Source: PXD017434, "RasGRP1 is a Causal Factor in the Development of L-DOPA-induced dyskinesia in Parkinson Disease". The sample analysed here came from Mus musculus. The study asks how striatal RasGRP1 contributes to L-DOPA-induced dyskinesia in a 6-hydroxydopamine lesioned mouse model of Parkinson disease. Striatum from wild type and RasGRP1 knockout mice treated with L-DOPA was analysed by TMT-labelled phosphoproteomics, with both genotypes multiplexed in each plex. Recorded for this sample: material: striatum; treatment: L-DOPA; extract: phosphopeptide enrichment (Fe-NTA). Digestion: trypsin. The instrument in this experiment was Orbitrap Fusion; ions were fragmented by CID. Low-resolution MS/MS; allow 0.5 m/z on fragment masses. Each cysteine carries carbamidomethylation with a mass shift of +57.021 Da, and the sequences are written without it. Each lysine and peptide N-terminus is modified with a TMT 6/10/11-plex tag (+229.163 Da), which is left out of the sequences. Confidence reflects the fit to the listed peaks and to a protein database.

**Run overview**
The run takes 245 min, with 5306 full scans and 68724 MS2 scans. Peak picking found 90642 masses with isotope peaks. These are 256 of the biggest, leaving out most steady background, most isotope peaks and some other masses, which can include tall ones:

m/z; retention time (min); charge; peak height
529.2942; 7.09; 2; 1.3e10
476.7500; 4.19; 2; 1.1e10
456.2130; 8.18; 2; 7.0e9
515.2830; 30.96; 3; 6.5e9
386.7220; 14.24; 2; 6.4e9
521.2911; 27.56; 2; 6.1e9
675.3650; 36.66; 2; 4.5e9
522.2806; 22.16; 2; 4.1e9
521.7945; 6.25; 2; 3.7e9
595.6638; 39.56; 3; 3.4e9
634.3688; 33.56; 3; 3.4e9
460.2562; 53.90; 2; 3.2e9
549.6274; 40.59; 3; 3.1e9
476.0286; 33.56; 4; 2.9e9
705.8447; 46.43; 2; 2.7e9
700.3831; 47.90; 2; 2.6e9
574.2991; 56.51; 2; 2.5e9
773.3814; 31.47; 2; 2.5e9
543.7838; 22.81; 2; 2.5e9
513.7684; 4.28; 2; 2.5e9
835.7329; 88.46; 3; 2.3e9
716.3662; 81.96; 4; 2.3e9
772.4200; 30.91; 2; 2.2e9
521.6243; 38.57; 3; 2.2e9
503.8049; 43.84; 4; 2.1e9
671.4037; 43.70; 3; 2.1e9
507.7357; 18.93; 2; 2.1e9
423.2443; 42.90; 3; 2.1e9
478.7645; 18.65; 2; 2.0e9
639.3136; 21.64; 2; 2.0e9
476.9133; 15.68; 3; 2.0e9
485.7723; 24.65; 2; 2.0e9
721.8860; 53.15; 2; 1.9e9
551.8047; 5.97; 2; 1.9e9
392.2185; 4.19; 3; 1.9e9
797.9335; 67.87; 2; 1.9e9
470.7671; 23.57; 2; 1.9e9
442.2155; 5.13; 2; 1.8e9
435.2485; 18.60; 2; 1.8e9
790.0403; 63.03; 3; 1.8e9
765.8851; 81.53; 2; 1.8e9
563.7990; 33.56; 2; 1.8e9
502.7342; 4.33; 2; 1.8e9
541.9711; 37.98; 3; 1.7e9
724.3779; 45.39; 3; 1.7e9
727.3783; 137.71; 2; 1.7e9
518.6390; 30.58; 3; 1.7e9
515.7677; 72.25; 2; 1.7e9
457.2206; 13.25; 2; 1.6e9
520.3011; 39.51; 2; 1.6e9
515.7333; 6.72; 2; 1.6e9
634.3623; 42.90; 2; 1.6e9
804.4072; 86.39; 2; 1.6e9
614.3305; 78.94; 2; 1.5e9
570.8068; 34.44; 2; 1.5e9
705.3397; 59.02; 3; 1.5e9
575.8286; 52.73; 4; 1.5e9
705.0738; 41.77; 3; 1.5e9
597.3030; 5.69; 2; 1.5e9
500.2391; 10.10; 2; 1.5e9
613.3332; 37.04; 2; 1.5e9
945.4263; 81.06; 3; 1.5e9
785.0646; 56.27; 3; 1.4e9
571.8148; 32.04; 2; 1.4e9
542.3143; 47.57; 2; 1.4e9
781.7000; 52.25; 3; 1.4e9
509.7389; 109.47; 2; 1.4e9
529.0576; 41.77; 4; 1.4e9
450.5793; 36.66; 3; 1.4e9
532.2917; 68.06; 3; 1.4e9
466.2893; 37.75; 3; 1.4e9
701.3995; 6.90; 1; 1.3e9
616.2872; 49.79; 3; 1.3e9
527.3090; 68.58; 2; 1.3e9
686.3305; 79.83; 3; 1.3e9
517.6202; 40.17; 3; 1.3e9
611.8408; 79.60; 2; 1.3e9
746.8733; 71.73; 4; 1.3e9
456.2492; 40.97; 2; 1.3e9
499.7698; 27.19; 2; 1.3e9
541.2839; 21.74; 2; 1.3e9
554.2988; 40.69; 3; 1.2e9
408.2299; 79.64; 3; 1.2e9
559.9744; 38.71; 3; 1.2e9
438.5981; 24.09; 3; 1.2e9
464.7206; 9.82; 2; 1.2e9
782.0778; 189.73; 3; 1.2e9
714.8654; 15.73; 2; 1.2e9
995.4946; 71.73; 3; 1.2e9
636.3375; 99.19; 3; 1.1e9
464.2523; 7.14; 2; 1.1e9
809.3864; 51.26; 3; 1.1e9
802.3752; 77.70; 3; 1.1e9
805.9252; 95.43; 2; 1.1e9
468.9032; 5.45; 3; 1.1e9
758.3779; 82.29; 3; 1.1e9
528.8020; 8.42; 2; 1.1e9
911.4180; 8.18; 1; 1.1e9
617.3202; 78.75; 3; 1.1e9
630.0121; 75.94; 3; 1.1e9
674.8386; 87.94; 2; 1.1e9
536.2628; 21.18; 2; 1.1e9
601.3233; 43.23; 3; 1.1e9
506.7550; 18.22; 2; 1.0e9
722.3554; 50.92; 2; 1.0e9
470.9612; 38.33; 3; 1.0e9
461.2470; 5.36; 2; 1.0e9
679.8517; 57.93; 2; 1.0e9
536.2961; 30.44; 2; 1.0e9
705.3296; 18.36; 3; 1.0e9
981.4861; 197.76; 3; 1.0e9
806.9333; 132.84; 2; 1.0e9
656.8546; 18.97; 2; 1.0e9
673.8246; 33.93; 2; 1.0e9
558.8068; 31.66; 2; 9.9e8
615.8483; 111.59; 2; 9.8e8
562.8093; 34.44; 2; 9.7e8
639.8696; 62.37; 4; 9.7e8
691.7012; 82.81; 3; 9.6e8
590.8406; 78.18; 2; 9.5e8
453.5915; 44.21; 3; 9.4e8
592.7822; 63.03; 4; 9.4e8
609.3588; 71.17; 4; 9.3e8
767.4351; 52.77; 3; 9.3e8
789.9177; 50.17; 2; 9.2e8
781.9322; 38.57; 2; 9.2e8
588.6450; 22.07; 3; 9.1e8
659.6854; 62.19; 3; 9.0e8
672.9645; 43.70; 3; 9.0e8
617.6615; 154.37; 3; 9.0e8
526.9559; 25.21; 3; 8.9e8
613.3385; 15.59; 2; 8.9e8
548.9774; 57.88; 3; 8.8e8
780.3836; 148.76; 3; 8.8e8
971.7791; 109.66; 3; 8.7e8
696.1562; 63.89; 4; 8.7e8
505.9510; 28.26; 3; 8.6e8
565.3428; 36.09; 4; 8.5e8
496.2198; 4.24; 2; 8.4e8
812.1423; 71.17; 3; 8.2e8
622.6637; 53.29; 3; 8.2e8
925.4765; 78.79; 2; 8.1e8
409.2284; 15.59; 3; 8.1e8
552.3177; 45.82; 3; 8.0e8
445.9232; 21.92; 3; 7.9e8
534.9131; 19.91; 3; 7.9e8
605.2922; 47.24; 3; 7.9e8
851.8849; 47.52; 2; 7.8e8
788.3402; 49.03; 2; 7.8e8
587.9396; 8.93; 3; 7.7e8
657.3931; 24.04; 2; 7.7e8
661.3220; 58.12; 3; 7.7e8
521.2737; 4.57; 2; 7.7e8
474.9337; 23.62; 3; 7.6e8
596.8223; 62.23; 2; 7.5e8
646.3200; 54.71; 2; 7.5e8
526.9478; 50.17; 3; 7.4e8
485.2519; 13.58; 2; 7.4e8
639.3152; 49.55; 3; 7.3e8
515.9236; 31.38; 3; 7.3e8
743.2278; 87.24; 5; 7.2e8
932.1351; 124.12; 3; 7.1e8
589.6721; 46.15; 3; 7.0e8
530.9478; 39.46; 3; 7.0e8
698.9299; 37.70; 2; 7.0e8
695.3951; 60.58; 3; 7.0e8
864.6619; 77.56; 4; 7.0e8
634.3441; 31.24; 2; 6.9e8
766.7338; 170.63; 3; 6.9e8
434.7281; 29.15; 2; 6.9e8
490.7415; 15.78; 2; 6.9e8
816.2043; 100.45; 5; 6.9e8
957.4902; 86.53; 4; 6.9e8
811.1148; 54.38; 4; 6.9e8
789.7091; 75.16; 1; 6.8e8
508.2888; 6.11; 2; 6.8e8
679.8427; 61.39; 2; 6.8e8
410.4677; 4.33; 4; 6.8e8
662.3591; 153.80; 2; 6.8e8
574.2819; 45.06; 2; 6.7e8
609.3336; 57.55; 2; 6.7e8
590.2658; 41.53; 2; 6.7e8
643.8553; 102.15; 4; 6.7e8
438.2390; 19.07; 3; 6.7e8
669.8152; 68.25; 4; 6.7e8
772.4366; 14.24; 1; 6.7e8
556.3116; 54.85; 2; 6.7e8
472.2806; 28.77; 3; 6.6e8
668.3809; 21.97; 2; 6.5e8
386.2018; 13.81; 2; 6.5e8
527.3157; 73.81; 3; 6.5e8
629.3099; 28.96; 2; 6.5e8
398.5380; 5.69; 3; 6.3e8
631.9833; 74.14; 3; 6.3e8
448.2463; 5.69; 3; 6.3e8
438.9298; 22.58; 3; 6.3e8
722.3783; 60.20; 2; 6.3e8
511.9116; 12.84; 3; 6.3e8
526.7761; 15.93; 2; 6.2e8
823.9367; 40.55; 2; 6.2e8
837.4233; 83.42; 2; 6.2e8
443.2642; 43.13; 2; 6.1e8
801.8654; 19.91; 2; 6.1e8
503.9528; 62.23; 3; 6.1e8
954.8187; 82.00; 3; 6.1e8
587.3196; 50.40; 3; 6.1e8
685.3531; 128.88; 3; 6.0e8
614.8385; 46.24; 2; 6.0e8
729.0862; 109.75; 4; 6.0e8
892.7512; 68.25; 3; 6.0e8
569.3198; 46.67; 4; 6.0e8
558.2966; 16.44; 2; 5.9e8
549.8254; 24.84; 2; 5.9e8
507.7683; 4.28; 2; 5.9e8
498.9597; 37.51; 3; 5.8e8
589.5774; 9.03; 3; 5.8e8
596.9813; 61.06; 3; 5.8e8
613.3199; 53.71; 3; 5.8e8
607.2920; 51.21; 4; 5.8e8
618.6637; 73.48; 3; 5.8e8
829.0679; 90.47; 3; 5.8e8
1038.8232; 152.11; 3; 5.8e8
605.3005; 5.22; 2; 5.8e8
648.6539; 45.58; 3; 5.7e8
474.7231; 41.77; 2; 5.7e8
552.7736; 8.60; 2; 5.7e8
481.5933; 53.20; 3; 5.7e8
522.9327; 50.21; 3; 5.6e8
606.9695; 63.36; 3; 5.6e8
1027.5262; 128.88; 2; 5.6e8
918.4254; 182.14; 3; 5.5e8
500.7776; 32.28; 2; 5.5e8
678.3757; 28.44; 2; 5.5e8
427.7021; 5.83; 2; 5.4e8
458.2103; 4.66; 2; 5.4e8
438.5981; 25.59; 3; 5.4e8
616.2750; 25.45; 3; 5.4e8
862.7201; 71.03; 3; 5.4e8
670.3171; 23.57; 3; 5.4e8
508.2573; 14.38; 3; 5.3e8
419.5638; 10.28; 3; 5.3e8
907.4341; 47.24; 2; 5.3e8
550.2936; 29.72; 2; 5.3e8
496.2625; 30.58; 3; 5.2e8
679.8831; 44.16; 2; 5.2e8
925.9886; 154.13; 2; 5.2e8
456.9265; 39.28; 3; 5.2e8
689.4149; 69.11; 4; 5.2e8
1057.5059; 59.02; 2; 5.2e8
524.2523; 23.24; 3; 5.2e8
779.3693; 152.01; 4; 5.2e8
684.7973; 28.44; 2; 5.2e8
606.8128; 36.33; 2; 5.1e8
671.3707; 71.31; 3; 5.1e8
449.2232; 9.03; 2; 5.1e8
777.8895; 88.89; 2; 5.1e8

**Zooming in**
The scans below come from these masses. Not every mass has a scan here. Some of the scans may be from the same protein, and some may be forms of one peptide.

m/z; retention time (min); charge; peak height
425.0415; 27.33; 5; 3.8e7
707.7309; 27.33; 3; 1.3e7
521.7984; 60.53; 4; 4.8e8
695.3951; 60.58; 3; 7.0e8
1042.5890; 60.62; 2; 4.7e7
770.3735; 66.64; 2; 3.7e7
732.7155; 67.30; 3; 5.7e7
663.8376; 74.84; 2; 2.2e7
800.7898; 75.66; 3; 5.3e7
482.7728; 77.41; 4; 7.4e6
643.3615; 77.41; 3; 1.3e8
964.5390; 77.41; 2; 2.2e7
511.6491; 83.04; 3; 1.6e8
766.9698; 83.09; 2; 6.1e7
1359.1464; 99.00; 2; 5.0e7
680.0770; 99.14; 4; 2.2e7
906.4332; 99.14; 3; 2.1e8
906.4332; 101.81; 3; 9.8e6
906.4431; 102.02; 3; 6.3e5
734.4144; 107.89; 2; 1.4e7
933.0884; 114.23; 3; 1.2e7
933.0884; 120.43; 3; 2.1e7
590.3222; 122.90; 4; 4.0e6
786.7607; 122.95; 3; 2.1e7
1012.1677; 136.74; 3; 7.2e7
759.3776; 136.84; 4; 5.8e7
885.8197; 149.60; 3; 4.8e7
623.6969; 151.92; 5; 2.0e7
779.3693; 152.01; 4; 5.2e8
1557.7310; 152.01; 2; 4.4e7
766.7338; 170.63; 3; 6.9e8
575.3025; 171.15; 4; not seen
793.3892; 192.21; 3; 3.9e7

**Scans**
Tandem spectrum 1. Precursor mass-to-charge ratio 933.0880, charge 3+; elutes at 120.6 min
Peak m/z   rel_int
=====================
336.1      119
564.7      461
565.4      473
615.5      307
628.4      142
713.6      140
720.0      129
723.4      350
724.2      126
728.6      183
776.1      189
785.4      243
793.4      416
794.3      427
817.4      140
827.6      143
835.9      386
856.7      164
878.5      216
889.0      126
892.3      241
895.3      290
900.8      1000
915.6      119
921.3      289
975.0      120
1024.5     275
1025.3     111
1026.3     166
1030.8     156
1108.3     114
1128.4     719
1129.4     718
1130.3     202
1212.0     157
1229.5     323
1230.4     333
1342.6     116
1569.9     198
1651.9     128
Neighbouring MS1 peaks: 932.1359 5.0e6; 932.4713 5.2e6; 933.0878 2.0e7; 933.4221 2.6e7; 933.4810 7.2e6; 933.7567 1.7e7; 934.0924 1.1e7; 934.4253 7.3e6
Call: SGTST[Phospho]PTTPGSTAITPGT[Phospho]PPSYSSR
Match probability: 40%
Not ruled out: SGTS[Phospho]TPTTPGSTAITPGT[Phospho]PPSYSSR, 15%; S[Phospho]GTSTPTTPGSTAITPGT[Phospho]PPSYSSR, 10%; SGT[Phospho]STPTTPGSTAITPGT[Phospho]PPSYSSR, 5%
The doubt is over which residue is modified.
From: Microtubule-associated protein 2 (Map2, P20357), if the peptide is right
Annotation (best match): 793.4: y7, 1128.4: y10, 564.7: y10++, 1229.5: y11, 615.5: y11++, 1342.6: y12, 878.5: y17++, 728.6: b13++, 785.4: b14++, 1024.5: b8-H2O, 776.1: b14-H2O++, 900.8: p-H3PO4+++, 1025.3: b8-H2O iso1

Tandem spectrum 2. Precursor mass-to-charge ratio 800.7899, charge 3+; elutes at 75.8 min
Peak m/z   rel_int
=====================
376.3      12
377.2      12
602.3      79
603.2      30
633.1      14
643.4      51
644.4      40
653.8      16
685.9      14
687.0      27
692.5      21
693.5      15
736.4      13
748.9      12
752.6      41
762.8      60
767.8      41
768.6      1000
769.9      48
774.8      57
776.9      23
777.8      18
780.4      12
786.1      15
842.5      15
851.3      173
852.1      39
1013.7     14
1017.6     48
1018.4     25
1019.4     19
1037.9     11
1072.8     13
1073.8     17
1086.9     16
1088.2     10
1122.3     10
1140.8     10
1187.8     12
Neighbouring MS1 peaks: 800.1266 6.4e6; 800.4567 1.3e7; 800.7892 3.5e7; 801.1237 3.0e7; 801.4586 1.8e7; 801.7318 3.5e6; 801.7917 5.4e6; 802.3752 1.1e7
Call: DKVTDGISKS[Phospho]PEK
Match probability: 80%
Not ruled out: DKVTDGIS[Phospho]KSPEK, 10%
The doubt is over which residue is modified.
From: Microtubule-associated protein 2 (Map2, P20357)
Annotation (best match): 602.3: y3, 692.5: y8++, 1017.6: b5, 851.3: b10-H3PO4++, 768.6: p-H3PO4+++, 603.2: y3 iso1, 1018.4: b5 iso1

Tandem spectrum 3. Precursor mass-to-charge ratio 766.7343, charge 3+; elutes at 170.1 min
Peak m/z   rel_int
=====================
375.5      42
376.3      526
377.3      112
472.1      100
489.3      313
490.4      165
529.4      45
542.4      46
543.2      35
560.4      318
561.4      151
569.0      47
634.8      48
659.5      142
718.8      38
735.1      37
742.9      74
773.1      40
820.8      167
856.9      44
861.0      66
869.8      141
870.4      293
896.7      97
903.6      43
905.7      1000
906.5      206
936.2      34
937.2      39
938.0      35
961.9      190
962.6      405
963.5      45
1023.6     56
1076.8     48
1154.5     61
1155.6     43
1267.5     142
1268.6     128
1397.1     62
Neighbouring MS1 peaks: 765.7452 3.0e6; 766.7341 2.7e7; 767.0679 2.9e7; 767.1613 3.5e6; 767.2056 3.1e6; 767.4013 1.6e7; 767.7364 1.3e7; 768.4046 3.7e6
Call: ETS[Phospho]PETSLIQDEVALK
Match probability: 65%
Not ruled out: ET[Phospho]SPETSLIQDEVALK, 10%; ETSPET[Phospho]SLIQDEVALK, 10%; ETSPETS[Phospho]LIQDEVALK, 10%
The doubt is over which residue is modified.
From: Microtubule-associated protein 2 (Map2, P20357)
Annotation (best match): 376.3: y1, 489.3: y2, 560.4: y3, 659.5: y4, 903.6: y6, 1154.5: b8, 1267.5: b9, 634.8: b9++, 869.8: b13++, 905.7: b14++, 542.4: y3-H2O, 861.0: b13-H2O++, 856.9: b14-H3PO4++, 896.7: b14-H2O++, 820.8: b12++ or b13-H3PO4++, 377.3: y1 iso1, 561.4: y3 iso1, 1155.6: b8 iso1, 1268.6: b9 iso1

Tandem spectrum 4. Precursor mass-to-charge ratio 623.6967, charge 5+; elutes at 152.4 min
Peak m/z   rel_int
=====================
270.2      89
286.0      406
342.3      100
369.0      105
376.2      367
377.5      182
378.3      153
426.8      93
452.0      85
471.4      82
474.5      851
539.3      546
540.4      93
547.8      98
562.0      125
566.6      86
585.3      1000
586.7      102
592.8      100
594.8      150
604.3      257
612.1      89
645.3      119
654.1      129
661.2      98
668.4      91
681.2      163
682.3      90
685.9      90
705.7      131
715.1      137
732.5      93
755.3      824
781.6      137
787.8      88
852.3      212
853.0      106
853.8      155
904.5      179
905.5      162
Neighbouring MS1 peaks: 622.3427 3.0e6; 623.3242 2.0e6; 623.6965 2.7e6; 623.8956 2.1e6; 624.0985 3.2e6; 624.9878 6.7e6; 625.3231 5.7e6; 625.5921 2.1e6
Call: DGS[Phospho]PDAPAT[Phospho]PEKEEVAFSEYK
Match probability: 85%
From: Microtubule-associated protein 2 (Map2, P20357)
Annotation: 376.2: y1, 539.3: y2, 270.2: y2++, 668.4: y3, 755.3: y4, 852.3: b6, 604.3: p-H3PO4^5, 540.4: y2 iso1

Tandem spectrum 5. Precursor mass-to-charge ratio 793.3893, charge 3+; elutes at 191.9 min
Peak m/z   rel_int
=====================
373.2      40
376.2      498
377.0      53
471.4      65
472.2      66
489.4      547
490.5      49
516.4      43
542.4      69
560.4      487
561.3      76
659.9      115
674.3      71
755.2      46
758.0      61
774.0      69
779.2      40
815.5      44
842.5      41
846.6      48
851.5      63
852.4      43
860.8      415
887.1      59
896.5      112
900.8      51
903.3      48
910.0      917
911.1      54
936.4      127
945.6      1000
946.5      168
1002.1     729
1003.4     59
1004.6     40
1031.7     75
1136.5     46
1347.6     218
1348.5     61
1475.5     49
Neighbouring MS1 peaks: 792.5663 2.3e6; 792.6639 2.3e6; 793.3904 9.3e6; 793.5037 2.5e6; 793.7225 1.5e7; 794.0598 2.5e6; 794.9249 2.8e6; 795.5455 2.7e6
Call: ETS[Phospho]PETS[Phospho]LIQDEVALK
Match probability: 45%
Not ruled out: ETS[Phospho]PET[Phospho]SLIQDEVALK, 25%; ET[Phospho]S[Phospho]PETSLIQDEVALK, 15%; ET[Phospho]SPETS[Phospho]LIQDEVALK, 5%
The doubt is over which residue is modified.
From: Microtubule-associated protein 2 (Map2, P20357)
Annotation (best match): 376.2: y1, 489.4: y2, 560.4: y3, 1031.7: y7, 516.4: y7++, 1347.6: b9, 674.3: b9++, 1475.5: b10, 910.0: b13++, 945.6: b14++, 1002.1: b15++, 471.4: y2-H2O, 542.4: y3-H2O, 779.2: y12-H3PO4++, 1136.5: b8-H3PO4, 851.5: b12-H2O++, 900.8: b13-H2O++, 896.5: b14-H3PO4++, 860.8: b12++ or b13-H3PO4++, 936.4: b6-H2O or b14-H2O++, 490.5: y2 iso1, 561.3: y3 iso1, 1348.5: b9 iso1

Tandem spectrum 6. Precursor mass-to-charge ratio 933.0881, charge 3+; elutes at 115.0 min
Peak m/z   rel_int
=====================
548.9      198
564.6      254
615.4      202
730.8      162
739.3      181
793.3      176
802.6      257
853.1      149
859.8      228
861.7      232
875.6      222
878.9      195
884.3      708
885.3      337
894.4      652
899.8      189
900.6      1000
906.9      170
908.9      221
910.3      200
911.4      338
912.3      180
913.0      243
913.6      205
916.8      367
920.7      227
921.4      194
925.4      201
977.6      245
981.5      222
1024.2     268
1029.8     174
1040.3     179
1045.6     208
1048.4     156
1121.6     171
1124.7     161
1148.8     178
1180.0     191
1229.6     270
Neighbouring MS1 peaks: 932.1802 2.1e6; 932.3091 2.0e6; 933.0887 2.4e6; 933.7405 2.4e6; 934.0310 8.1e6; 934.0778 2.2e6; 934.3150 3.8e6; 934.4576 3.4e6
Call: SGTST[Phospho]PTTPGSTAIT[Phospho]PGTPPSYSSR
Match probability: 10%
Not ruled out: SGTSTPTT[Phospho]PGSTAIT[Phospho]PGTPPSYSSR, 10%; SGTST[Phospho]PTTPGSTAITPGT[Phospho]PPSYSSR, 5%
The doubt is over which residue is modified.
From: Microtubule-associated protein 2 (Map2, P20357), if the peptide is right
Annotation (best match): 793.3: y7, 894.4: y8, 1048.4: y10, 1229.6: y11, 615.4: y11++, 875.6: b15++, 900.6: p-H3PO4+++

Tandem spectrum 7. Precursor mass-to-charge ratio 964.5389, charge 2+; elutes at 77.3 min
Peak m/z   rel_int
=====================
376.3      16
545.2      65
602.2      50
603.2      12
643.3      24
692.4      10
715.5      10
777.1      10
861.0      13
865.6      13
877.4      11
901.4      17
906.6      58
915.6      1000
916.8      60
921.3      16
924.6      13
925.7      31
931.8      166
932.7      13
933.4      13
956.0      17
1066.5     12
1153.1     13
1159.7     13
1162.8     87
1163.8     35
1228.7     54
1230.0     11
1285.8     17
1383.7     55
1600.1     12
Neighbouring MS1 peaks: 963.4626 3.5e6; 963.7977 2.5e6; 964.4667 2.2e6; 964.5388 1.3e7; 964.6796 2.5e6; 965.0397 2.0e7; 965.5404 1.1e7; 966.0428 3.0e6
Call: VTDGISKS[Phospho]PEK
Match probability: 95%
From: Microtubule-associated protein 2 (Map2, P20357)
Annotation: 376.3: y1, 1383.7: y8, 545.2: b3, 715.5: b5, 1159.7: b7, 1285.8: y8-H3PO4, 643.3: y8-H3PO4++, 915.6: p-H3PO4++

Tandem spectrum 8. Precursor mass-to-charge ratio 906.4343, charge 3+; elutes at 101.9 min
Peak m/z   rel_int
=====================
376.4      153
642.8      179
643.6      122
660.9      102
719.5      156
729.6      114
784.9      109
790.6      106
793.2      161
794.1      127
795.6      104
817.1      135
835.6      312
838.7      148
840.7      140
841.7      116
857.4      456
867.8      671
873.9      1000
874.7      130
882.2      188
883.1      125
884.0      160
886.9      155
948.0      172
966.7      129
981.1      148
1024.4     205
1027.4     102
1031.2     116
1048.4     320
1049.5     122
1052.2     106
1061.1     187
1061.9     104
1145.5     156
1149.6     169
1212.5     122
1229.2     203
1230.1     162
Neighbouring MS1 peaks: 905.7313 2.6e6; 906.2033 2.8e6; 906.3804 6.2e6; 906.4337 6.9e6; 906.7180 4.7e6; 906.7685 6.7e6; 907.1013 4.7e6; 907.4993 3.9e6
Call: SGTST[Phospho]PTTPGSTAITPGTPPSYSSR
Match probability: 30%
Not ruled out: SGTS[Phospho]TPTTPGSTAITPGTPPSYSSR, 10%; SGTSTPTT[Phospho]PGSTAITPGTPPSYSSR, 10%
The doubt is over which residue is modified.
From: Microtubule-associated protein 2 (Map2, P20357), if the peptide is right
Annotation (best match): 793.2: y7, 1048.4: y10, 1149.6: y11, 838.7: y17++, 784.9: b14++, 835.6: b15++, 884.0: b16++, 1024.4: b8-H2O, 719.5: b13-H2O++, 873.9: p-H3PO4+++, 1049.5: y10 iso1

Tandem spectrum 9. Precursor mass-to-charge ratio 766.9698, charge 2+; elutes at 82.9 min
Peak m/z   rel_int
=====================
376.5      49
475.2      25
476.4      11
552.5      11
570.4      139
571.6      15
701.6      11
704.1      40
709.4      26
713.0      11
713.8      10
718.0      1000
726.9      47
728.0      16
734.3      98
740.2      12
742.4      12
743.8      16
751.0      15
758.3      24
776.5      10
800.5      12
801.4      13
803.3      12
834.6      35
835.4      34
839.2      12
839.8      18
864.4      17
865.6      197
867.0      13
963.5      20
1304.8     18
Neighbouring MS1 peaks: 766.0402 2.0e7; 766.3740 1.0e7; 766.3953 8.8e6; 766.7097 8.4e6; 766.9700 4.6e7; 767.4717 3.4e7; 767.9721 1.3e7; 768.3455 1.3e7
Call: VAIIRT[Phospho]PPK
Match probability: 90%
From: Microtubule-associated protein 2 (Map2, P20357)
Annotation: 570.4: y3, 734.3: y4-NH3, 865.6: b6-H3PO4, 718.0: p-H3PO4++, 571.6: y3 iso1

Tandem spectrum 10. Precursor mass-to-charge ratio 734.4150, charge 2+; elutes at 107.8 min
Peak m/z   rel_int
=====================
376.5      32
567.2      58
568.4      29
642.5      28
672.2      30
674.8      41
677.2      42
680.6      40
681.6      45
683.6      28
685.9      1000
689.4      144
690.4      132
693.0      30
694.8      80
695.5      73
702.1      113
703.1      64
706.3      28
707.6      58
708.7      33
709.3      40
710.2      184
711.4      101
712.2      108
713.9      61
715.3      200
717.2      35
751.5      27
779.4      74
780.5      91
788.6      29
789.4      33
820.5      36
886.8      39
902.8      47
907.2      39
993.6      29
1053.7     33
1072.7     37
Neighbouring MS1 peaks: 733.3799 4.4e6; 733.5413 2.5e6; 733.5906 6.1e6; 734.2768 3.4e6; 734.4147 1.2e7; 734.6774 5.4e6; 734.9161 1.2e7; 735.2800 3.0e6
Call: S[Phospho]GILVPSEK
Match probability: 35%
From: Microtubule-associated protein 2 (Map2, P20357), if the peptide is right
Annotation: 689.4: y4, 788.6: y5, 567.2: b3, 779.4: b5, 1053.7: y8-H2O, 681.6: b5-H3PO4, 751.5: a5, 685.9: p-H3PO4++

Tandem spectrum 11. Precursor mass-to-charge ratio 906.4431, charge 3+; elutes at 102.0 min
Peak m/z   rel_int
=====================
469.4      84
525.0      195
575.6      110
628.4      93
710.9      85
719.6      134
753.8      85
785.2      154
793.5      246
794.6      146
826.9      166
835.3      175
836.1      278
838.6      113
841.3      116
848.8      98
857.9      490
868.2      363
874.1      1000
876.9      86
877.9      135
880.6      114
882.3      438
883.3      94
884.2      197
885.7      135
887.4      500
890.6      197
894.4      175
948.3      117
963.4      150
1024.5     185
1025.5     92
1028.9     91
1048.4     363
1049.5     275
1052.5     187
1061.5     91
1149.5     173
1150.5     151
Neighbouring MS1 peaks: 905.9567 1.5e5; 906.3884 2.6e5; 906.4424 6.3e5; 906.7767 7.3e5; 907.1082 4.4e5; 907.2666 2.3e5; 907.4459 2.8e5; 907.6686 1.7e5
Call: SGTST[Phospho]PTTPGSTAITPGTPPSYSSR
Match probability: 30%
Not ruled out: SGTS[Phospho]TPTTPGSTAITPGTPPSYSSR, 10%; SGTSTPTT[Phospho]PGSTAITPGTPPSYSSR, 5%; SGT[Phospho]STPTTPGSTAITPGTPPSYSSR, 5%
The doubt is over which residue is modified.
From: Microtubule-associated protein 2 (Map2, P20357), if the peptide is right
Annotation (best match): 793.5: y7, 894.4: y8, 1048.4: y10, 525.0: y10++, 1149.5: y11, 838.6: y17++, 785.2: b14++, 884.2: b16++, 963.4: b18++, 1024.5: b8-H2O, 835.3: b15++ or b16-H3PO4++, 874.1: p-H3PO4+++, 794.6: y7 iso1, 1025.5: b8-H2O iso1, 1049.5: y10 iso1, 1150.5: y11 iso1

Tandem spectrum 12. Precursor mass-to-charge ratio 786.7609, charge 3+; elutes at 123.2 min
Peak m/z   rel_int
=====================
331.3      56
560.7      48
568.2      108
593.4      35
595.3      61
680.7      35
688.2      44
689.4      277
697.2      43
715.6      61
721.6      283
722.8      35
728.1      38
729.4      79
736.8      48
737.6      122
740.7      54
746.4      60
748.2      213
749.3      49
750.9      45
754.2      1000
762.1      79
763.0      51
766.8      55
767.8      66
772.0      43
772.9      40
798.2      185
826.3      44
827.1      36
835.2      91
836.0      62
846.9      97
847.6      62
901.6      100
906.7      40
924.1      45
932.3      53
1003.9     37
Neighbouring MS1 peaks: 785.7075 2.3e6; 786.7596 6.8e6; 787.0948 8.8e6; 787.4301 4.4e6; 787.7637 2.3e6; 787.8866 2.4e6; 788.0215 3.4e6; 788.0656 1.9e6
Call: TPGT[Phospho]PKS[Phospho]GILVPSEK
Match probability: 90%
Not ruled out: T[Phospho]PGTPKS[Phospho]GILVPSEK, 10%
The doubt is over which residue is modified.
From: Microtubule-associated protein 2 (Map2, P20357)
Annotation (best match): 689.4: y4, 901.6: y6, 846.9: y11++, 331.3: b1, 729.4: b9++, 568.2: b4-H3PO4, 595.3: b7-H3PO4++, 680.7: b9-H3PO4++, 835.2: b12-H3PO4++, 798.2: y11-H3PO4++ or y10++, 754.2: p-H3PO4+++

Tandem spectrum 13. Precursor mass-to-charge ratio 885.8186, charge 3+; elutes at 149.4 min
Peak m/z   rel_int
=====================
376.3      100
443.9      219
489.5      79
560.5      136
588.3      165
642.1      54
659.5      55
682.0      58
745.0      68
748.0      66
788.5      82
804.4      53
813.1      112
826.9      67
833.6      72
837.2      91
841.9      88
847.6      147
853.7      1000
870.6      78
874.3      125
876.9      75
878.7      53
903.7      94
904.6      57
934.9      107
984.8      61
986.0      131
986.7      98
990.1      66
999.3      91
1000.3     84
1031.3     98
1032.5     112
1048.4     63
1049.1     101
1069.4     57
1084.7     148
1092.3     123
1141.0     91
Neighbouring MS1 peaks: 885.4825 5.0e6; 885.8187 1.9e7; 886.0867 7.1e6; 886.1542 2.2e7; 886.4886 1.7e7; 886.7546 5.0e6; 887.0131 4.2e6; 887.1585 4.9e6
Call: KETS[Phospho]PETSLIQDEVALK
Match probability: 65%
Not ruled out: KETSPETS[Phospho]LIQDEVALK, 15%; KET[Phospho]SPETSLIQDEVALK, 10%; KETSPET[Phospho]SLIQDEVALK, 5%
The doubt is over which residue is modified.
From: Microtubule-associated protein 2 (Map2, P20357)
Annotation (best match): 376.3: y1, 489.5: y2, 560.5: y3, 659.5: y4, 788.5: y5, 903.7: y6, 984.8: b4, 813.1: b10++, 876.9: b11++, 934.9: b12++, 999.3: b13++, 1048.4: b14++, 1141.0: b16++, 986.0: y16-H3PO4++, 443.9: b4-H3PO4++, 990.1: b13-H2O++, 904.6: y6 iso1

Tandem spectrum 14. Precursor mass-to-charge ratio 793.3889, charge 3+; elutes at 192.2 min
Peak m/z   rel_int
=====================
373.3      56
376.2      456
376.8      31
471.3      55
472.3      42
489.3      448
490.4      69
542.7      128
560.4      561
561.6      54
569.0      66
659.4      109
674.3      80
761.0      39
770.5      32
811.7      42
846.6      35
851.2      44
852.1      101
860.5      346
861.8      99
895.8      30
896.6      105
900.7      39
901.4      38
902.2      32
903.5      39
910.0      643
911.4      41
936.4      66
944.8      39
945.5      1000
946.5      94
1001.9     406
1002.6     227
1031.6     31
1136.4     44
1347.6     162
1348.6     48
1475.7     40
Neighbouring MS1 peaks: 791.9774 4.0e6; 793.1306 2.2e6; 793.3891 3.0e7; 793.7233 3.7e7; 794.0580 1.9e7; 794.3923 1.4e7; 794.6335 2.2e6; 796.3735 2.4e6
Call: ETS[Phospho]PETS[Phospho]LIQDEVALK
Match probability: 30%
Not ruled out: ETS[Phospho]PET[Phospho]SLIQDEVALK, 30%; ET[Phospho]S[Phospho]PETSLIQDEVALK, 25%; ET[Phospho]SPETS[Phospho]LIQDEVALK, 5%
The doubt is over which residue is modified.
From: Microtubule-associated protein 2 (Map2, P20357)
Annotation (best match): 376.2: y1, 489.3: y2, 560.4: y3, 659.4: y4, 903.5: y6, 1031.6: y7, 1347.6: b9, 674.3: b9++, 1475.7: b10, 860.5: b12++, 910.0: b13++, 945.5: b14++, 1001.9: b15++, 471.3: y2-H2O, 770.5: y5-H2O, 911.4: y14-H3PO4++, 1136.4: b8-H3PO4, 569.0: b8-H3PO4++, 896.6: b14-H3PO4++, 490.4: y2 iso1, 561.6: y3 iso1, 1348.6: b9 iso1

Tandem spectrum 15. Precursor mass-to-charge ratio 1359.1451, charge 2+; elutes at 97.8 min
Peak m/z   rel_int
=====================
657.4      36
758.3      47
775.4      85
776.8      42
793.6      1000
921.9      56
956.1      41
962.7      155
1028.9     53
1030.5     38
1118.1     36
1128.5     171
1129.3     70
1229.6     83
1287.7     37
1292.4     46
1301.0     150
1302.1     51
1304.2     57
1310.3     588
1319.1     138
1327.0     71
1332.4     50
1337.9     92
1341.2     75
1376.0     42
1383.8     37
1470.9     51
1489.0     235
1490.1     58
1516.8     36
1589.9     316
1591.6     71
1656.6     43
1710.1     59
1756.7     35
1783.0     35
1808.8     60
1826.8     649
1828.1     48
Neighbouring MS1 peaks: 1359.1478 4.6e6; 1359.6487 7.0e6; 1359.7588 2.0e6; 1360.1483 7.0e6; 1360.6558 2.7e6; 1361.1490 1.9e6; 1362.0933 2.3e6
Call: SGTSTPTTPGSTAITPGT[Phospho]PPSYSSR
Match probability: 70%
Not ruled out: SGTSTPTTPGSTAITPGTPPS[Phospho]YSSR, 5%; SGTSTPTTPGSTAITPGTPPSYS[Phospho]SR, 5%; SGTSTPTTPGSTAITPGTPPSYSS[Phospho]R, 5%
The doubt is over which residue is modified.
From: Microtubule-associated protein 2 (Map2, P20357)
Annotation (best match): 793.6: y7, 1128.5: y10, 1229.6: y11, 962.7: b8, 1376.0: b13, 1489.0: b14, 1589.9: b15, 775.4: y7-H2O, 1030.5: y10-H3PO4, 1470.9: b14-H2O, 1826.8: b18-H3PO4, 1310.3: p-H3PO4++, 1129.3: y10 iso1, 1490.1: b14 iso1

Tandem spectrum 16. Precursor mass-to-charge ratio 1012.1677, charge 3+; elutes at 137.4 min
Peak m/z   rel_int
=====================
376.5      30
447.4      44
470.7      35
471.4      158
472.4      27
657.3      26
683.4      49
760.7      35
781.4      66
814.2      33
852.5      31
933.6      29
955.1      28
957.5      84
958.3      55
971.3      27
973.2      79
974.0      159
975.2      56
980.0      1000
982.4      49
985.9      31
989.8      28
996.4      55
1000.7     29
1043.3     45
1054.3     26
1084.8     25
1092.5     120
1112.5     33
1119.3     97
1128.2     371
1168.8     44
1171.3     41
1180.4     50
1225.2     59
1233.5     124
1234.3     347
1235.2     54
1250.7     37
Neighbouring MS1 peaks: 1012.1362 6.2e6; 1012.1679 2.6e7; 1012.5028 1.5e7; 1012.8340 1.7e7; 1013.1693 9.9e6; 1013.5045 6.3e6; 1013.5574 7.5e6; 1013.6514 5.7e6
Call: DGS[Phospho]PDAPATPEKEEVAFSEYK
Match probability: 90%
From: Microtubule-associated protein 2 (Map2, P20357)
Annotation: 376.5: y1, 957.5: y12++, 1092.5: y15++, 1233.5: y18++, 781.4: b5, 852.5: b6, 471.4: b3-H3PO4, 683.4: b5-H3PO4, 980.0: p-H3PO4+++, 472.4: b3-H3PO4 iso1

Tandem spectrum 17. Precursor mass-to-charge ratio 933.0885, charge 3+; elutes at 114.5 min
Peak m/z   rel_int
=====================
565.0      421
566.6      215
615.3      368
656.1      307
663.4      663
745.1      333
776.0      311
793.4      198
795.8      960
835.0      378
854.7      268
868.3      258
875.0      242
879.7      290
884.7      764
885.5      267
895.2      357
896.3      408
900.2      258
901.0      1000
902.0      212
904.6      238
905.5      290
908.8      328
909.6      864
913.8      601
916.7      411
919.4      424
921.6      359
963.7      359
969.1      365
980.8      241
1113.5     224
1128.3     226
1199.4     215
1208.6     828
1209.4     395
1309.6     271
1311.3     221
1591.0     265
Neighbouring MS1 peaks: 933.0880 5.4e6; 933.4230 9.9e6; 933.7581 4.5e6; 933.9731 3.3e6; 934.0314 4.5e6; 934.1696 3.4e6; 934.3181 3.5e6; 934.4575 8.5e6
Call: SGTSTPTTPGSTAITPGT[Phospho]PPSYSS[Phospho]R
Match probability: 10%
Not ruled out: SGTSTPTTPGSTAITPGT[Phospho]PPS[Phospho]YSSR, 10%; SGTSTPTTPGSTAITPGT[Phospho]PPSYS[Phospho]SR, 10%; SGTSTPTT[Phospho]PGSTAITPGT[Phospho]PPSYSSR, 10%
The doubt is over which residue is modified.
From: Microtubule-associated protein 2 (Map2, P20357), if the peptide is right
Annotation (best match): 1208.6: y10, 1309.6: y11, 969.1: y18++, 663.4: b5, 745.1: b14++, 795.8: b15++, 1113.5: y22-H3PO4++, 835.0: b16-H2O++, 1209.4: y10 iso1

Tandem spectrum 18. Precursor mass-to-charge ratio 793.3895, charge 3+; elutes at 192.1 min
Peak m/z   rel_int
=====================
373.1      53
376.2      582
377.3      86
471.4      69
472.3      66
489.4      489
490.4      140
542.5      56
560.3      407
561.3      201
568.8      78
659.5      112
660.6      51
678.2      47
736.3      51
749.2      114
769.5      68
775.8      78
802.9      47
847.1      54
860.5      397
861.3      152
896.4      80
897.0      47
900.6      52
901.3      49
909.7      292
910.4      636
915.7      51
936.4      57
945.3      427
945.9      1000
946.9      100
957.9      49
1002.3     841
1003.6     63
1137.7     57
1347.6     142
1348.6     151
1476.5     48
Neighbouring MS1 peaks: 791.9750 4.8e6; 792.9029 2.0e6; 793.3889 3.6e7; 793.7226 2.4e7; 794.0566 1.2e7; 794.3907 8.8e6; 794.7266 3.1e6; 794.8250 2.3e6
Call: ETS[Phospho]PETS[Phospho]LIQDEVALK
Match probability: 30%
Not ruled out: ET[Phospho]S[Phospho]PETSLIQDEVALK, 25%; ETS[Phospho]PET[Phospho]SLIQDEVALK, 25%
The doubt is over which residue is modified.
From: Microtubule-associated protein 2 (Map2, P20357), if the peptide is right
Annotation (best match): 376.2: y1, 489.4: y2, 560.3: y3, 659.5: y4, 1347.6: b9, 860.5: b12++, 909.7: b13++, 945.3: b14++, 1002.3: b15++, 471.4: y2-H2O, 542.5: y3-H2O, 568.8: b8-H3PO4++, 896.4: b14-H3PO4++, 377.3: y1 iso1, 490.4: y2 iso1, 561.3: y3 iso1, 660.6: y4 iso1

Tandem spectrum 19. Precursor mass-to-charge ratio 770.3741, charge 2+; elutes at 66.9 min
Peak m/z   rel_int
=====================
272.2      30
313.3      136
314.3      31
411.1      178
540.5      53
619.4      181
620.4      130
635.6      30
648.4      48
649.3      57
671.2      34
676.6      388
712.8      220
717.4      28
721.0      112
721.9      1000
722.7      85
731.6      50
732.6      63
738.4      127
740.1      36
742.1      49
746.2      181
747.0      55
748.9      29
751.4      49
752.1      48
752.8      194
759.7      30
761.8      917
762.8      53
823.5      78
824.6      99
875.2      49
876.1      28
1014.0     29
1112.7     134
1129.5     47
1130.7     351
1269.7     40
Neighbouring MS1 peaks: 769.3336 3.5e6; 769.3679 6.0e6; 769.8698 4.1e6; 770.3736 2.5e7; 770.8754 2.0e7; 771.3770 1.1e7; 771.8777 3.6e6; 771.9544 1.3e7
Call: T[Phospho]PGTPGTPSYPR
Match probability: 90%
From: Microtubule-associated protein 2 (Map2, P20357)
Annotation: 272.2: y2, 619.4: y5, 1129.5: y11, 411.1: b1, 1112.7: y11-NH3, 648.4: b4-H2O, 649.3: b4-NH3, 746.2: b5-NH3, 823.5: b7-H3PO4, 721.9: p-H3PO4++, 761.8: p-H2O++, 747.0: b5-NH3 iso1

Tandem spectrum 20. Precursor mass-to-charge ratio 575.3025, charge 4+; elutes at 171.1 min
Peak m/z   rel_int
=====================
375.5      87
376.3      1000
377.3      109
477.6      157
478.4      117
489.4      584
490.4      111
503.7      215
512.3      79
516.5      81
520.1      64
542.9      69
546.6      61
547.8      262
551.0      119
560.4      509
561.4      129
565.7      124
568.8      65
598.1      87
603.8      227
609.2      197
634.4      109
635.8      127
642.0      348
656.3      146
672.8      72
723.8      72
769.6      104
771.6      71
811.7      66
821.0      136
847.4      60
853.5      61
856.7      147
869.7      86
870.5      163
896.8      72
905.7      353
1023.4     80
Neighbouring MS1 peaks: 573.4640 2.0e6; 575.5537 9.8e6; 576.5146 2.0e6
Call: ETS[Phospho]PETSLIQDEVALK
Match probability: 75%
Not ruled out: ET[Phospho]SPETSLIQDEVALK, 10%
The doubt is over which residue is modified.
From: Microtubule-associated protein 2 (Map2, P20357)
Annotation (best match): 376.3: y1, 489.4: y2, 560.4: y3, 516.5: y7++, 672.8: y10++, 723.8: y11++, 853.5: b5, 634.4: b9++, 905.7: b14++, 609.2: b3-H2O, 1023.4: b7-H2O, 568.8: b8-H2O++, 856.7: b14-H3PO4++, 551.0: p-H3PO4++++, 377.3: y1 iso1, 490.4: y2 iso1, 561.4: y3 iso1

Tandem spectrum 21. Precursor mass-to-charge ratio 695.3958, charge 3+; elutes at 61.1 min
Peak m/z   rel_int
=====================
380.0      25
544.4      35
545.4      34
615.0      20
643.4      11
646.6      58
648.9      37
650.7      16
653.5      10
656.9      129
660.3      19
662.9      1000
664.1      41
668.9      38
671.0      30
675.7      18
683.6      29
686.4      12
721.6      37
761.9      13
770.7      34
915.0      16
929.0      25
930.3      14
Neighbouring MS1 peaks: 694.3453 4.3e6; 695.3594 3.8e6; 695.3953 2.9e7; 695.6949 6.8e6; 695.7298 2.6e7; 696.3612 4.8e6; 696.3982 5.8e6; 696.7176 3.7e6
Call: VTDGISKS[Phospho]PEKR
Match probability: 50%
Not ruled out: VTDGIS[Phospho]KSPEKR, 10%
The doubt is over which residue is modified.
From: Microtubule-associated protein 2 (Map2, P20357), if the peptide is right
Annotation (best match): 770.7: y9++, 721.6: y9-H3PO4++, 615.0: b8-H3PO4++, 662.9: p-H3PO4+++

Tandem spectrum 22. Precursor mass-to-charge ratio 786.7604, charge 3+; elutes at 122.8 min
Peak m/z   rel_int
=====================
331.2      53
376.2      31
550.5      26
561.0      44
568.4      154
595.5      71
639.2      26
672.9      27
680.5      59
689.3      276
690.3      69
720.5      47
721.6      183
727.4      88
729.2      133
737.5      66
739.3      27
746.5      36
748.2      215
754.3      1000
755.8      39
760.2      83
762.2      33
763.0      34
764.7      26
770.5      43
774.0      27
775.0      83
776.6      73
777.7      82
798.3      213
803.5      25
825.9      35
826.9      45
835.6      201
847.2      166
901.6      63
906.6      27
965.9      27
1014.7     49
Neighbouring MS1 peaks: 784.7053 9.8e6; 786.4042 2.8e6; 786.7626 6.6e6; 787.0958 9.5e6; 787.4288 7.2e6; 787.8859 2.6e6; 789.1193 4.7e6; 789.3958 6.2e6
Same precursor as scan 12 and at about the same time. The peaks in common include scan 12's b1, b9++, y4, y6 and y11++.
Call: TPGT[Phospho]PKS[Phospho]GILVPSEK
Match probability: 90%
Not ruled out: T[Phospho]PGTPKS[Phospho]GILVPSEK, 5%
The doubt is over which residue is modified.
From: Microtubule-associated protein 2 (Map2, P20357)
Annotation (best match): 376.2: y1, 689.3: y4, 901.6: y6, 847.2: y11++, 331.2: b1, 561.0: b6++, 672.9: b8++, 729.2: b9++, 835.6: b11++, 770.5: y5-H2O, 568.4: b4-H3PO4, 595.5: b7-H3PO4++, 680.5: b9-H3PO4++, 798.3: y10++ or y11-H3PO4++, 754.3: p-H3PO4+++, 690.3: y4 iso1

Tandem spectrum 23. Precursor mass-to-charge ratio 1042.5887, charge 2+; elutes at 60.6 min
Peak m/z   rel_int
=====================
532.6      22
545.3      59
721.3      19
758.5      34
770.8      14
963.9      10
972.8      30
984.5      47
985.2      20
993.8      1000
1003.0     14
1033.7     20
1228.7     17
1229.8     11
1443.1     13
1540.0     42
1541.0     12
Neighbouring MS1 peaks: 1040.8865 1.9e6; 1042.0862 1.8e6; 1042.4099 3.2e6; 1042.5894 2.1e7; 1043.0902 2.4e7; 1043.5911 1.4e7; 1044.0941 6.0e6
Against scan 7, the neutral mass is about 156.10 Da heavier. Recurring here: scan 7's b3. Moved by the same mass: scan 7's y1 to 532.6 (y2 here), y8 to 1540.0 (y9 here).
Call: VTDGISKS[Phospho]PEKR
Match probability: 70%
Not ruled out: VTDGIS[Phospho]KSPEKR, 15%
The doubt is over which residue is modified.
From: Microtubule-associated protein 2 (Map2, P20357)
Annotation (best match): 532.6: y2, 758.5: y4, 1540.0: y9, 545.3: b3, 1228.7: b8-H3PO4, 993.8: p-H3PO4++, 1033.7: p-H2O++, 1229.8: b8-H3PO4 iso1, 1541.0: y9 iso1

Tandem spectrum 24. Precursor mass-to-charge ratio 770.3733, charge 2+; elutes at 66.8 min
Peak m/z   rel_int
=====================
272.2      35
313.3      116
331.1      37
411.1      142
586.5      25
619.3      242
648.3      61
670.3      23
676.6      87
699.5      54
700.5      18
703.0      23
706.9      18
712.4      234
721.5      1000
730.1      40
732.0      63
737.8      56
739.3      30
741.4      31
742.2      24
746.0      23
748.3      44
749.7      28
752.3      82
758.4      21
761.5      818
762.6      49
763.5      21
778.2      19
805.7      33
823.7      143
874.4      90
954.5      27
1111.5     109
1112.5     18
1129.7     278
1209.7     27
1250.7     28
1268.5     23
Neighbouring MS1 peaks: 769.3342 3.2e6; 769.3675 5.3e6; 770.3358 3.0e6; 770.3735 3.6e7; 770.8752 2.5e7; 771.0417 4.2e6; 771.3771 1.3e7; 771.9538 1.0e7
The same precursor as scan 19 and at about the same time. The peaks in common include that scan's b1, y2, y5 and y11.
Call: T[Phospho]PGTPGTPSYPR
Match probability: 70%
Not ruled out: TPGTPGT[Phospho]PSYPR, 10%; TPGT[Phospho]PGTPSYPR, 5%
The doubt is over which residue is modified.
From: Microtubule-associated protein 2 (Map2, P20357)
Annotation (best match): 272.2: y2, 619.3: y5, 874.4: y8, 1129.7: y11, 411.1: b1, 1268.5: b10, 1111.5: y11-H2O, 648.3: b4-H2O, 1250.7: b10-H2O, 721.5: p-H3PO4++, 761.5: p-H2O++

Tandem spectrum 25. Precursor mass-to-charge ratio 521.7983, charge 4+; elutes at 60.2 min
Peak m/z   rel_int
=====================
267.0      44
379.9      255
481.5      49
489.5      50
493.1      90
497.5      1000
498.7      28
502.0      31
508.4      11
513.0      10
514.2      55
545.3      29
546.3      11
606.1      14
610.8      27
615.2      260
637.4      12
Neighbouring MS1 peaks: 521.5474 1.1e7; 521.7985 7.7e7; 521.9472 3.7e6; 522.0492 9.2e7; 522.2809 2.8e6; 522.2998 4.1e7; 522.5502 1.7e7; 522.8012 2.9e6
Call: VTDGISKS[Phospho]PEKR
Match probability: 75%
Not ruled out: VTDGIS[Phospho]KSPEKR, 10%
The doubt is over which residue is modified.
From: Microtubule-associated protein 2 (Map2, P20357)
Annotation (best match): 267.0: y2++, 379.9: y4++, 545.3: b3, 481.5: y9-H3PO4+++, 615.2: b8-H3PO4++, 497.5: p-H3PO4++++, 546.3: b3 iso1

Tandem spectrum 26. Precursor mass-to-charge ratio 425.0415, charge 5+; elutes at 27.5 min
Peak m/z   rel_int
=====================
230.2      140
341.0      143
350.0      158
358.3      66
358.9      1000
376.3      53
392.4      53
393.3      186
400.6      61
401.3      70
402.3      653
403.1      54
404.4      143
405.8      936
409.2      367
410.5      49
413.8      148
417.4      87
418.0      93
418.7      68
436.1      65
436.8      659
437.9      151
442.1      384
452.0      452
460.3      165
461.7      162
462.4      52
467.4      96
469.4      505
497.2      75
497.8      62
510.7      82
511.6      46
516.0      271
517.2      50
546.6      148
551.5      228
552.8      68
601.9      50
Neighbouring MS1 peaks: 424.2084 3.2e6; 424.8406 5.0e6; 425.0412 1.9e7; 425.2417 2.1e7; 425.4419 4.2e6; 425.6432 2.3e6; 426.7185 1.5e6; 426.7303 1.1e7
Call: KSEVQAHS[Phospho]PSRK
Match probability: 95%
From: Microtubule-associated protein 2 (Map2, P20357)
Annotation: 376.3: y1, 510.7: y6++, 341.0: y6+++, 546.6: y7++, 402.3: b3++, 452.0: b4++, 516.0: b5++, 551.5: b6++, 413.8: b7+++, 469.4: b8+++, 358.3: y1-H2O, 436.8: b8-H3PO4+++, 393.3: y5-H3PO4++ or b3-H2O++, 405.8: p-H3PO4^5

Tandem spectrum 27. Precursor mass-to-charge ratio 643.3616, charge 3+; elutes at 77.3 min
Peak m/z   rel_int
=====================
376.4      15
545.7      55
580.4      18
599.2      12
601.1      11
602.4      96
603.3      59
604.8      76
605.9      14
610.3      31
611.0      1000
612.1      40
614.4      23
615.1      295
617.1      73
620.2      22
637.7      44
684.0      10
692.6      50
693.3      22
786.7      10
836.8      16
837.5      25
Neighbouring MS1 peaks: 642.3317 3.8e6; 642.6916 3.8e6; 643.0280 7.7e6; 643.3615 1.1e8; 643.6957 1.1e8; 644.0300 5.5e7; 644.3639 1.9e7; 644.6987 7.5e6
Call: VTDGISKS[Phospho]PEK
Match probability: 85%
Not ruled out: VTDGIS[Phospho]KSPEK, 10%
The doubt is over which residue is modified.
From: Microtubule-associated protein 2 (Map2, P20357)
Annotation (best match): 692.6: y8++, 602.4: y3 or b4, 615.1: b8-H3PO4++ or y7-H3PO4++, 611.0: p-H3PO4+++, 637.7: p-H2O+++

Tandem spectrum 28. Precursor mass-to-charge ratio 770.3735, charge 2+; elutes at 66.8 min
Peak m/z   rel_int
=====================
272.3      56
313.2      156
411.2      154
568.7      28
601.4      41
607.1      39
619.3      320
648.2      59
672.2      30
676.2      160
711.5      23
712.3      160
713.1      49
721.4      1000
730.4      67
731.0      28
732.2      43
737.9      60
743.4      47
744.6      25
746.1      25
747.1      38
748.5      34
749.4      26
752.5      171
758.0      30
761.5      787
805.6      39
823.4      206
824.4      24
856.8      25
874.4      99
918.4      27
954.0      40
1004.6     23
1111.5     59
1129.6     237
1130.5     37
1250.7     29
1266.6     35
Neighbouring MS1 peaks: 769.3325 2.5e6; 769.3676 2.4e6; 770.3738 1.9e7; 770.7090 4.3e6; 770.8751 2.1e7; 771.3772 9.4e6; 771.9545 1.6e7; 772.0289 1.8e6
Same precursor as scan 19 and at about the same time. Shared peaks include scan 19's b1, y2, y5 and y11.
Call: T[Phospho]PGTPGTPSYPR
Match probability: 90%
From: Microtubule-associated protein 2 (Map2, P20357)
Annotation: 272.3: y2, 619.3: y5, 874.4: y8, 1129.6: y11, 411.2: b1, 601.4: y5-H2O, 1111.5: y11-H2O, 648.2: b4-H2O, 823.4: b7-H3PO4, 1250.7: b10-H2O, 721.4: p-H3PO4++, 761.5: p-H2O++, 824.4: b7-H3PO4 iso1, 1130.5: y11 iso1

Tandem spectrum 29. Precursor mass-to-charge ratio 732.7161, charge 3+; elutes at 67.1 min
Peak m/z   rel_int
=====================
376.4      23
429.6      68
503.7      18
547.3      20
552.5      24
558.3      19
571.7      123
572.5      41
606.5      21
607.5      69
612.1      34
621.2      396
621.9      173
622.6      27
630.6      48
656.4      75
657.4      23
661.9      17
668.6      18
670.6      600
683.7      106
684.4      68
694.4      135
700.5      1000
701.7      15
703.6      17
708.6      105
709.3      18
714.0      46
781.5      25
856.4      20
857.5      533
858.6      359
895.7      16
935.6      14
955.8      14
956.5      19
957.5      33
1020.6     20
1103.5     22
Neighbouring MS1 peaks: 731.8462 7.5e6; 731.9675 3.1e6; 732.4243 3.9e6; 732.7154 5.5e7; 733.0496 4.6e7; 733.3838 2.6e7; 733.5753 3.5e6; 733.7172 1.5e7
Call: VGS[Phospho]LDNAHHVPGGGNVK
Match probability: 90%
From: Microtubule-associated protein 2 (Map2, P20357)
Annotation: 376.4: y1, 857.5: y7, 547.3: y9++, 708.6: y12++, 781.5: b5, 1103.5: b8, 552.5: b8++, 621.2: b9++, 670.6: b10++, 683.7: b5-H3PO4, 612.1: b9-H2O++, 571.7: b9-H3PO4++ or y15-H3PO4+++, 700.5: p-H3PO4+++, 858.6: y7 iso1

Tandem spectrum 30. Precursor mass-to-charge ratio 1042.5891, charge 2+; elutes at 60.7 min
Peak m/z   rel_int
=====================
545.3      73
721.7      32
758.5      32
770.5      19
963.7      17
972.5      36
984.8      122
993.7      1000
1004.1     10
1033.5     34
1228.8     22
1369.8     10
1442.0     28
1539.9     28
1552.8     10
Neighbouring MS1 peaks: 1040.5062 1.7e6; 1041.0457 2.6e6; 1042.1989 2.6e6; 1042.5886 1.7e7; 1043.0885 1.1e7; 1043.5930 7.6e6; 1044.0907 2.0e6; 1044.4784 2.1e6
Call: VTDGISKS[Phospho]PEKR
Match probability: 70%
Not ruled out: VTDGIS[Phospho]KSPEKR, 15%
The doubt is over which residue is modified.
From: Microtubule-associated protein 2 (Map2, P20357)
Annotation (best match): 758.5: y4, 1369.8: y7, 1539.9: y9, 545.3: b3, 1552.8: b10, 1442.0: y9-H3PO4, 721.7: y9-H3PO4++, 1228.8: b8-H3PO4, 993.7: p-H3PO4++, 1033.5: p-H2O++

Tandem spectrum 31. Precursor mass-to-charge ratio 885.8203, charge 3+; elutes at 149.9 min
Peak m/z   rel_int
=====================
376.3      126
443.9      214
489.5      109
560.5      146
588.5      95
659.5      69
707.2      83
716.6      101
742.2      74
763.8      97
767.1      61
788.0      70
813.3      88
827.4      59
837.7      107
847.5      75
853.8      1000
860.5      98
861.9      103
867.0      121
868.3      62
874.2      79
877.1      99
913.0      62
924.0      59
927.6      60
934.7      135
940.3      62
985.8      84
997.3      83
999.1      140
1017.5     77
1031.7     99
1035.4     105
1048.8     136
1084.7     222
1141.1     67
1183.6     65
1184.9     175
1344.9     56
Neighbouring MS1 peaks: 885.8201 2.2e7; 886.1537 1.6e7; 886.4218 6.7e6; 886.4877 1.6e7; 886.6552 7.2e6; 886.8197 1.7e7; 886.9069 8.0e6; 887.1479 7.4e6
Call: KETS[Phospho]PETSLIQDEVALK
Match probability: 85%
Not ruled out: KET[Phospho]SPETSLIQDEVALK, 10%
The doubt is over which residue is modified.
From: Microtubule-associated protein 2 (Map2, P20357)
Annotation (best match): 376.3: y1, 489.5: y2, 560.5: y3, 659.5: y4, 1031.7: y7, 1344.9: y10, 788.0: y12++, 716.6: b2, 813.3: b10++, 877.1: b11++, 934.7: b12++, 999.1: b13++, 1048.8: b14++, 443.9: b4-H3PO4++, 868.3: b11-H2O++, 1035.4: y16++ or b15-H3PO4++

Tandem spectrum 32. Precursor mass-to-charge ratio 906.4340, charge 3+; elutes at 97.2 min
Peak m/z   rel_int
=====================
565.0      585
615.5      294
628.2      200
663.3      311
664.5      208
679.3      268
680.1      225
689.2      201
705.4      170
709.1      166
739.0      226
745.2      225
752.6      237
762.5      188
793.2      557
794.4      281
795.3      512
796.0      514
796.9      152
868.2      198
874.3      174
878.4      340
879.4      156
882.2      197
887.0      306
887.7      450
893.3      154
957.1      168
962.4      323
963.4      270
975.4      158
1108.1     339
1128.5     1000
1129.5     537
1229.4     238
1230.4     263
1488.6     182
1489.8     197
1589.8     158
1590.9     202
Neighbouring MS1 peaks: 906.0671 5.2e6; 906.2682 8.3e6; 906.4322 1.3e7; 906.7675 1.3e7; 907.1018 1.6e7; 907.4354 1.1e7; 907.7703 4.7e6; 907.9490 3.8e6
Call: SGTSTPTTPGSTAITPGT[Phospho]PPSYSSR
Match probability: 90%
From: Microtubule-associated protein 2 (Map2, P20357)
Annotation: 793.2: y7, 1128.5: y10, 565.0: y10++, 1229.4: y11, 878.4: y17++, 663.3: b5, 962.4: b8, 1488.6: b14, 745.2: b14++, 1589.8: b15, 795.3: b15++, 709.1: y14-H3PO4++, 752.6: y15-H3PO4++, 679.3: b13-H2O++ or y6-NH3, 794.4: y7 iso1, 1129.5: y10 iso1

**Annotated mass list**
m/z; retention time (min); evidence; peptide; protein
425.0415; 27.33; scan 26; KSEVQAHS[Phospho]PSRK; Map2
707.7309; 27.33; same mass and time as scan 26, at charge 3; KSEVQAHS[Phospho]PSRK; Map2
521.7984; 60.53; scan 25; VTDGISKS[Phospho]PEKR (site uncertain); Map2
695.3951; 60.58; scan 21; VTDGISKS[Phospho]PEKR (uncertain); Map2, if the peptide is right
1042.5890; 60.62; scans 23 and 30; VTDGISKS[Phospho]PEKR (site uncertain); Map2
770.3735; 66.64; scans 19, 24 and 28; T[Phospho]PGTPGTPSYPR; Map2
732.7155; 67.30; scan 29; VGS[Phospho]LDNAHHVPGGGNVK; Map2
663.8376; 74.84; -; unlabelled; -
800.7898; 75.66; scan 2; DKVTDGISKS[Phospho]PEK (site uncertain); Map2
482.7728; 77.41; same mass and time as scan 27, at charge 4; VTDGISKS[Phospho]PEK (site uncertain); Map2
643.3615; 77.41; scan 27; VTDGISKS[Phospho]PEK (site uncertain); Map2
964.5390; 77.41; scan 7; VTDGISKS[Phospho]PEK; Map2
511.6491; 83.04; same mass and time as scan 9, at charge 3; VAIIRT[Phospho]PPK; Map2
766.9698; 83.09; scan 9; VAIIRT[Phospho]PPK; Map2
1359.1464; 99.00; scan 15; SGTSTPTTPGSTAITPGT[Phospho]PPSYSSR (site uncertain); Map2
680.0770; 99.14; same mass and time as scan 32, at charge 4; SGTSTPTTPGSTAITPGT[Phospho]PPSYSSR; Map2
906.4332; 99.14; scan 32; SGTSTPTTPGSTAITPGT[Phospho]PPSYSSR; Map2
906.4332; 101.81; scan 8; SGTST[Phospho]PTTPGSTAITPGTPPSYSSR (only a guess); Map2, if the peptide is right
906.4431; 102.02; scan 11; SGTST[Phospho]PTTPGSTAITPGTPPSYSSR (only a guess); Map2, if the peptide is right
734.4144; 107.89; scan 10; S[Phospho]GILVPSEK (only a guess); Map2, if the peptide is right
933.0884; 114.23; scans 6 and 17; SGTSTPTTPGSTAITPGT[Phospho]PPSYSS[Phospho]R (only a guess); Map2, if the peptide is right
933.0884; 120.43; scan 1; SGTST[Phospho]PTTPGSTAITPGT[Phospho]PPSYSSR (only a guess); Map2, if the peptide is right
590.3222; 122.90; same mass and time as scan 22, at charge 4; TPGT[Phospho]PKS[Phospho]GILVPSEK (site uncertain); Map2
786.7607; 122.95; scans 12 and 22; TPGT[Phospho]PKS[Phospho]GILVPSEK (site uncertain); Map2
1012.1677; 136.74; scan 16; DGS[Phospho]PDAPATPEKEEVAFSEYK; Map2
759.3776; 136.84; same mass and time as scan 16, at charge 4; DGS[Phospho]PDAPATPEKEEVAFSEYK; Map2
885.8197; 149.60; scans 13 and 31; KETS[Phospho]PETSLIQDEVALK (site uncertain); Map2
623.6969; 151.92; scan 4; DGS[Phospho]PDAPAT[Phospho]PEKEEVAFSEYK; Map2
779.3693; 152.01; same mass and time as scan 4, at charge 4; DGS[Phospho]PDAPAT[Phospho]PEKEEVAFSEYK; Map2
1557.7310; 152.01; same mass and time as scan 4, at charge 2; DGS[Phospho]PDAPAT[Phospho]PEKEEVAFSEYK; Map2
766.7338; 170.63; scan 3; ETS[Phospho]PETSLIQDEVALK (site uncertain); Map2
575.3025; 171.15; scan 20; ETS[Phospho]PETSLIQDEVALK (site uncertain); Map2
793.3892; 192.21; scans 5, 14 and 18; ETS[Phospho]PETS[Phospho]LIQDEVALK (site uncertain); Map2

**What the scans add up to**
- Scans 2, 3, 4, 5, 7, 9, 12, 13, 14, 15, 16, 19, 20, 22, 23, 24, 25, 26, 27, 28, 29, 30, 31 and 32: 12 peptides of Microtubule-associated protein 2 (Map2, P20357). These scans cover residues 1158-1174, 1350-1370, 1478-1489, 1530-1543, 1592-1643, 1645-1653 and 1741-1757 of its 1828 residues. Scans 1, 6, 8, 10, 11, 17, 18 and 21 may belong here too.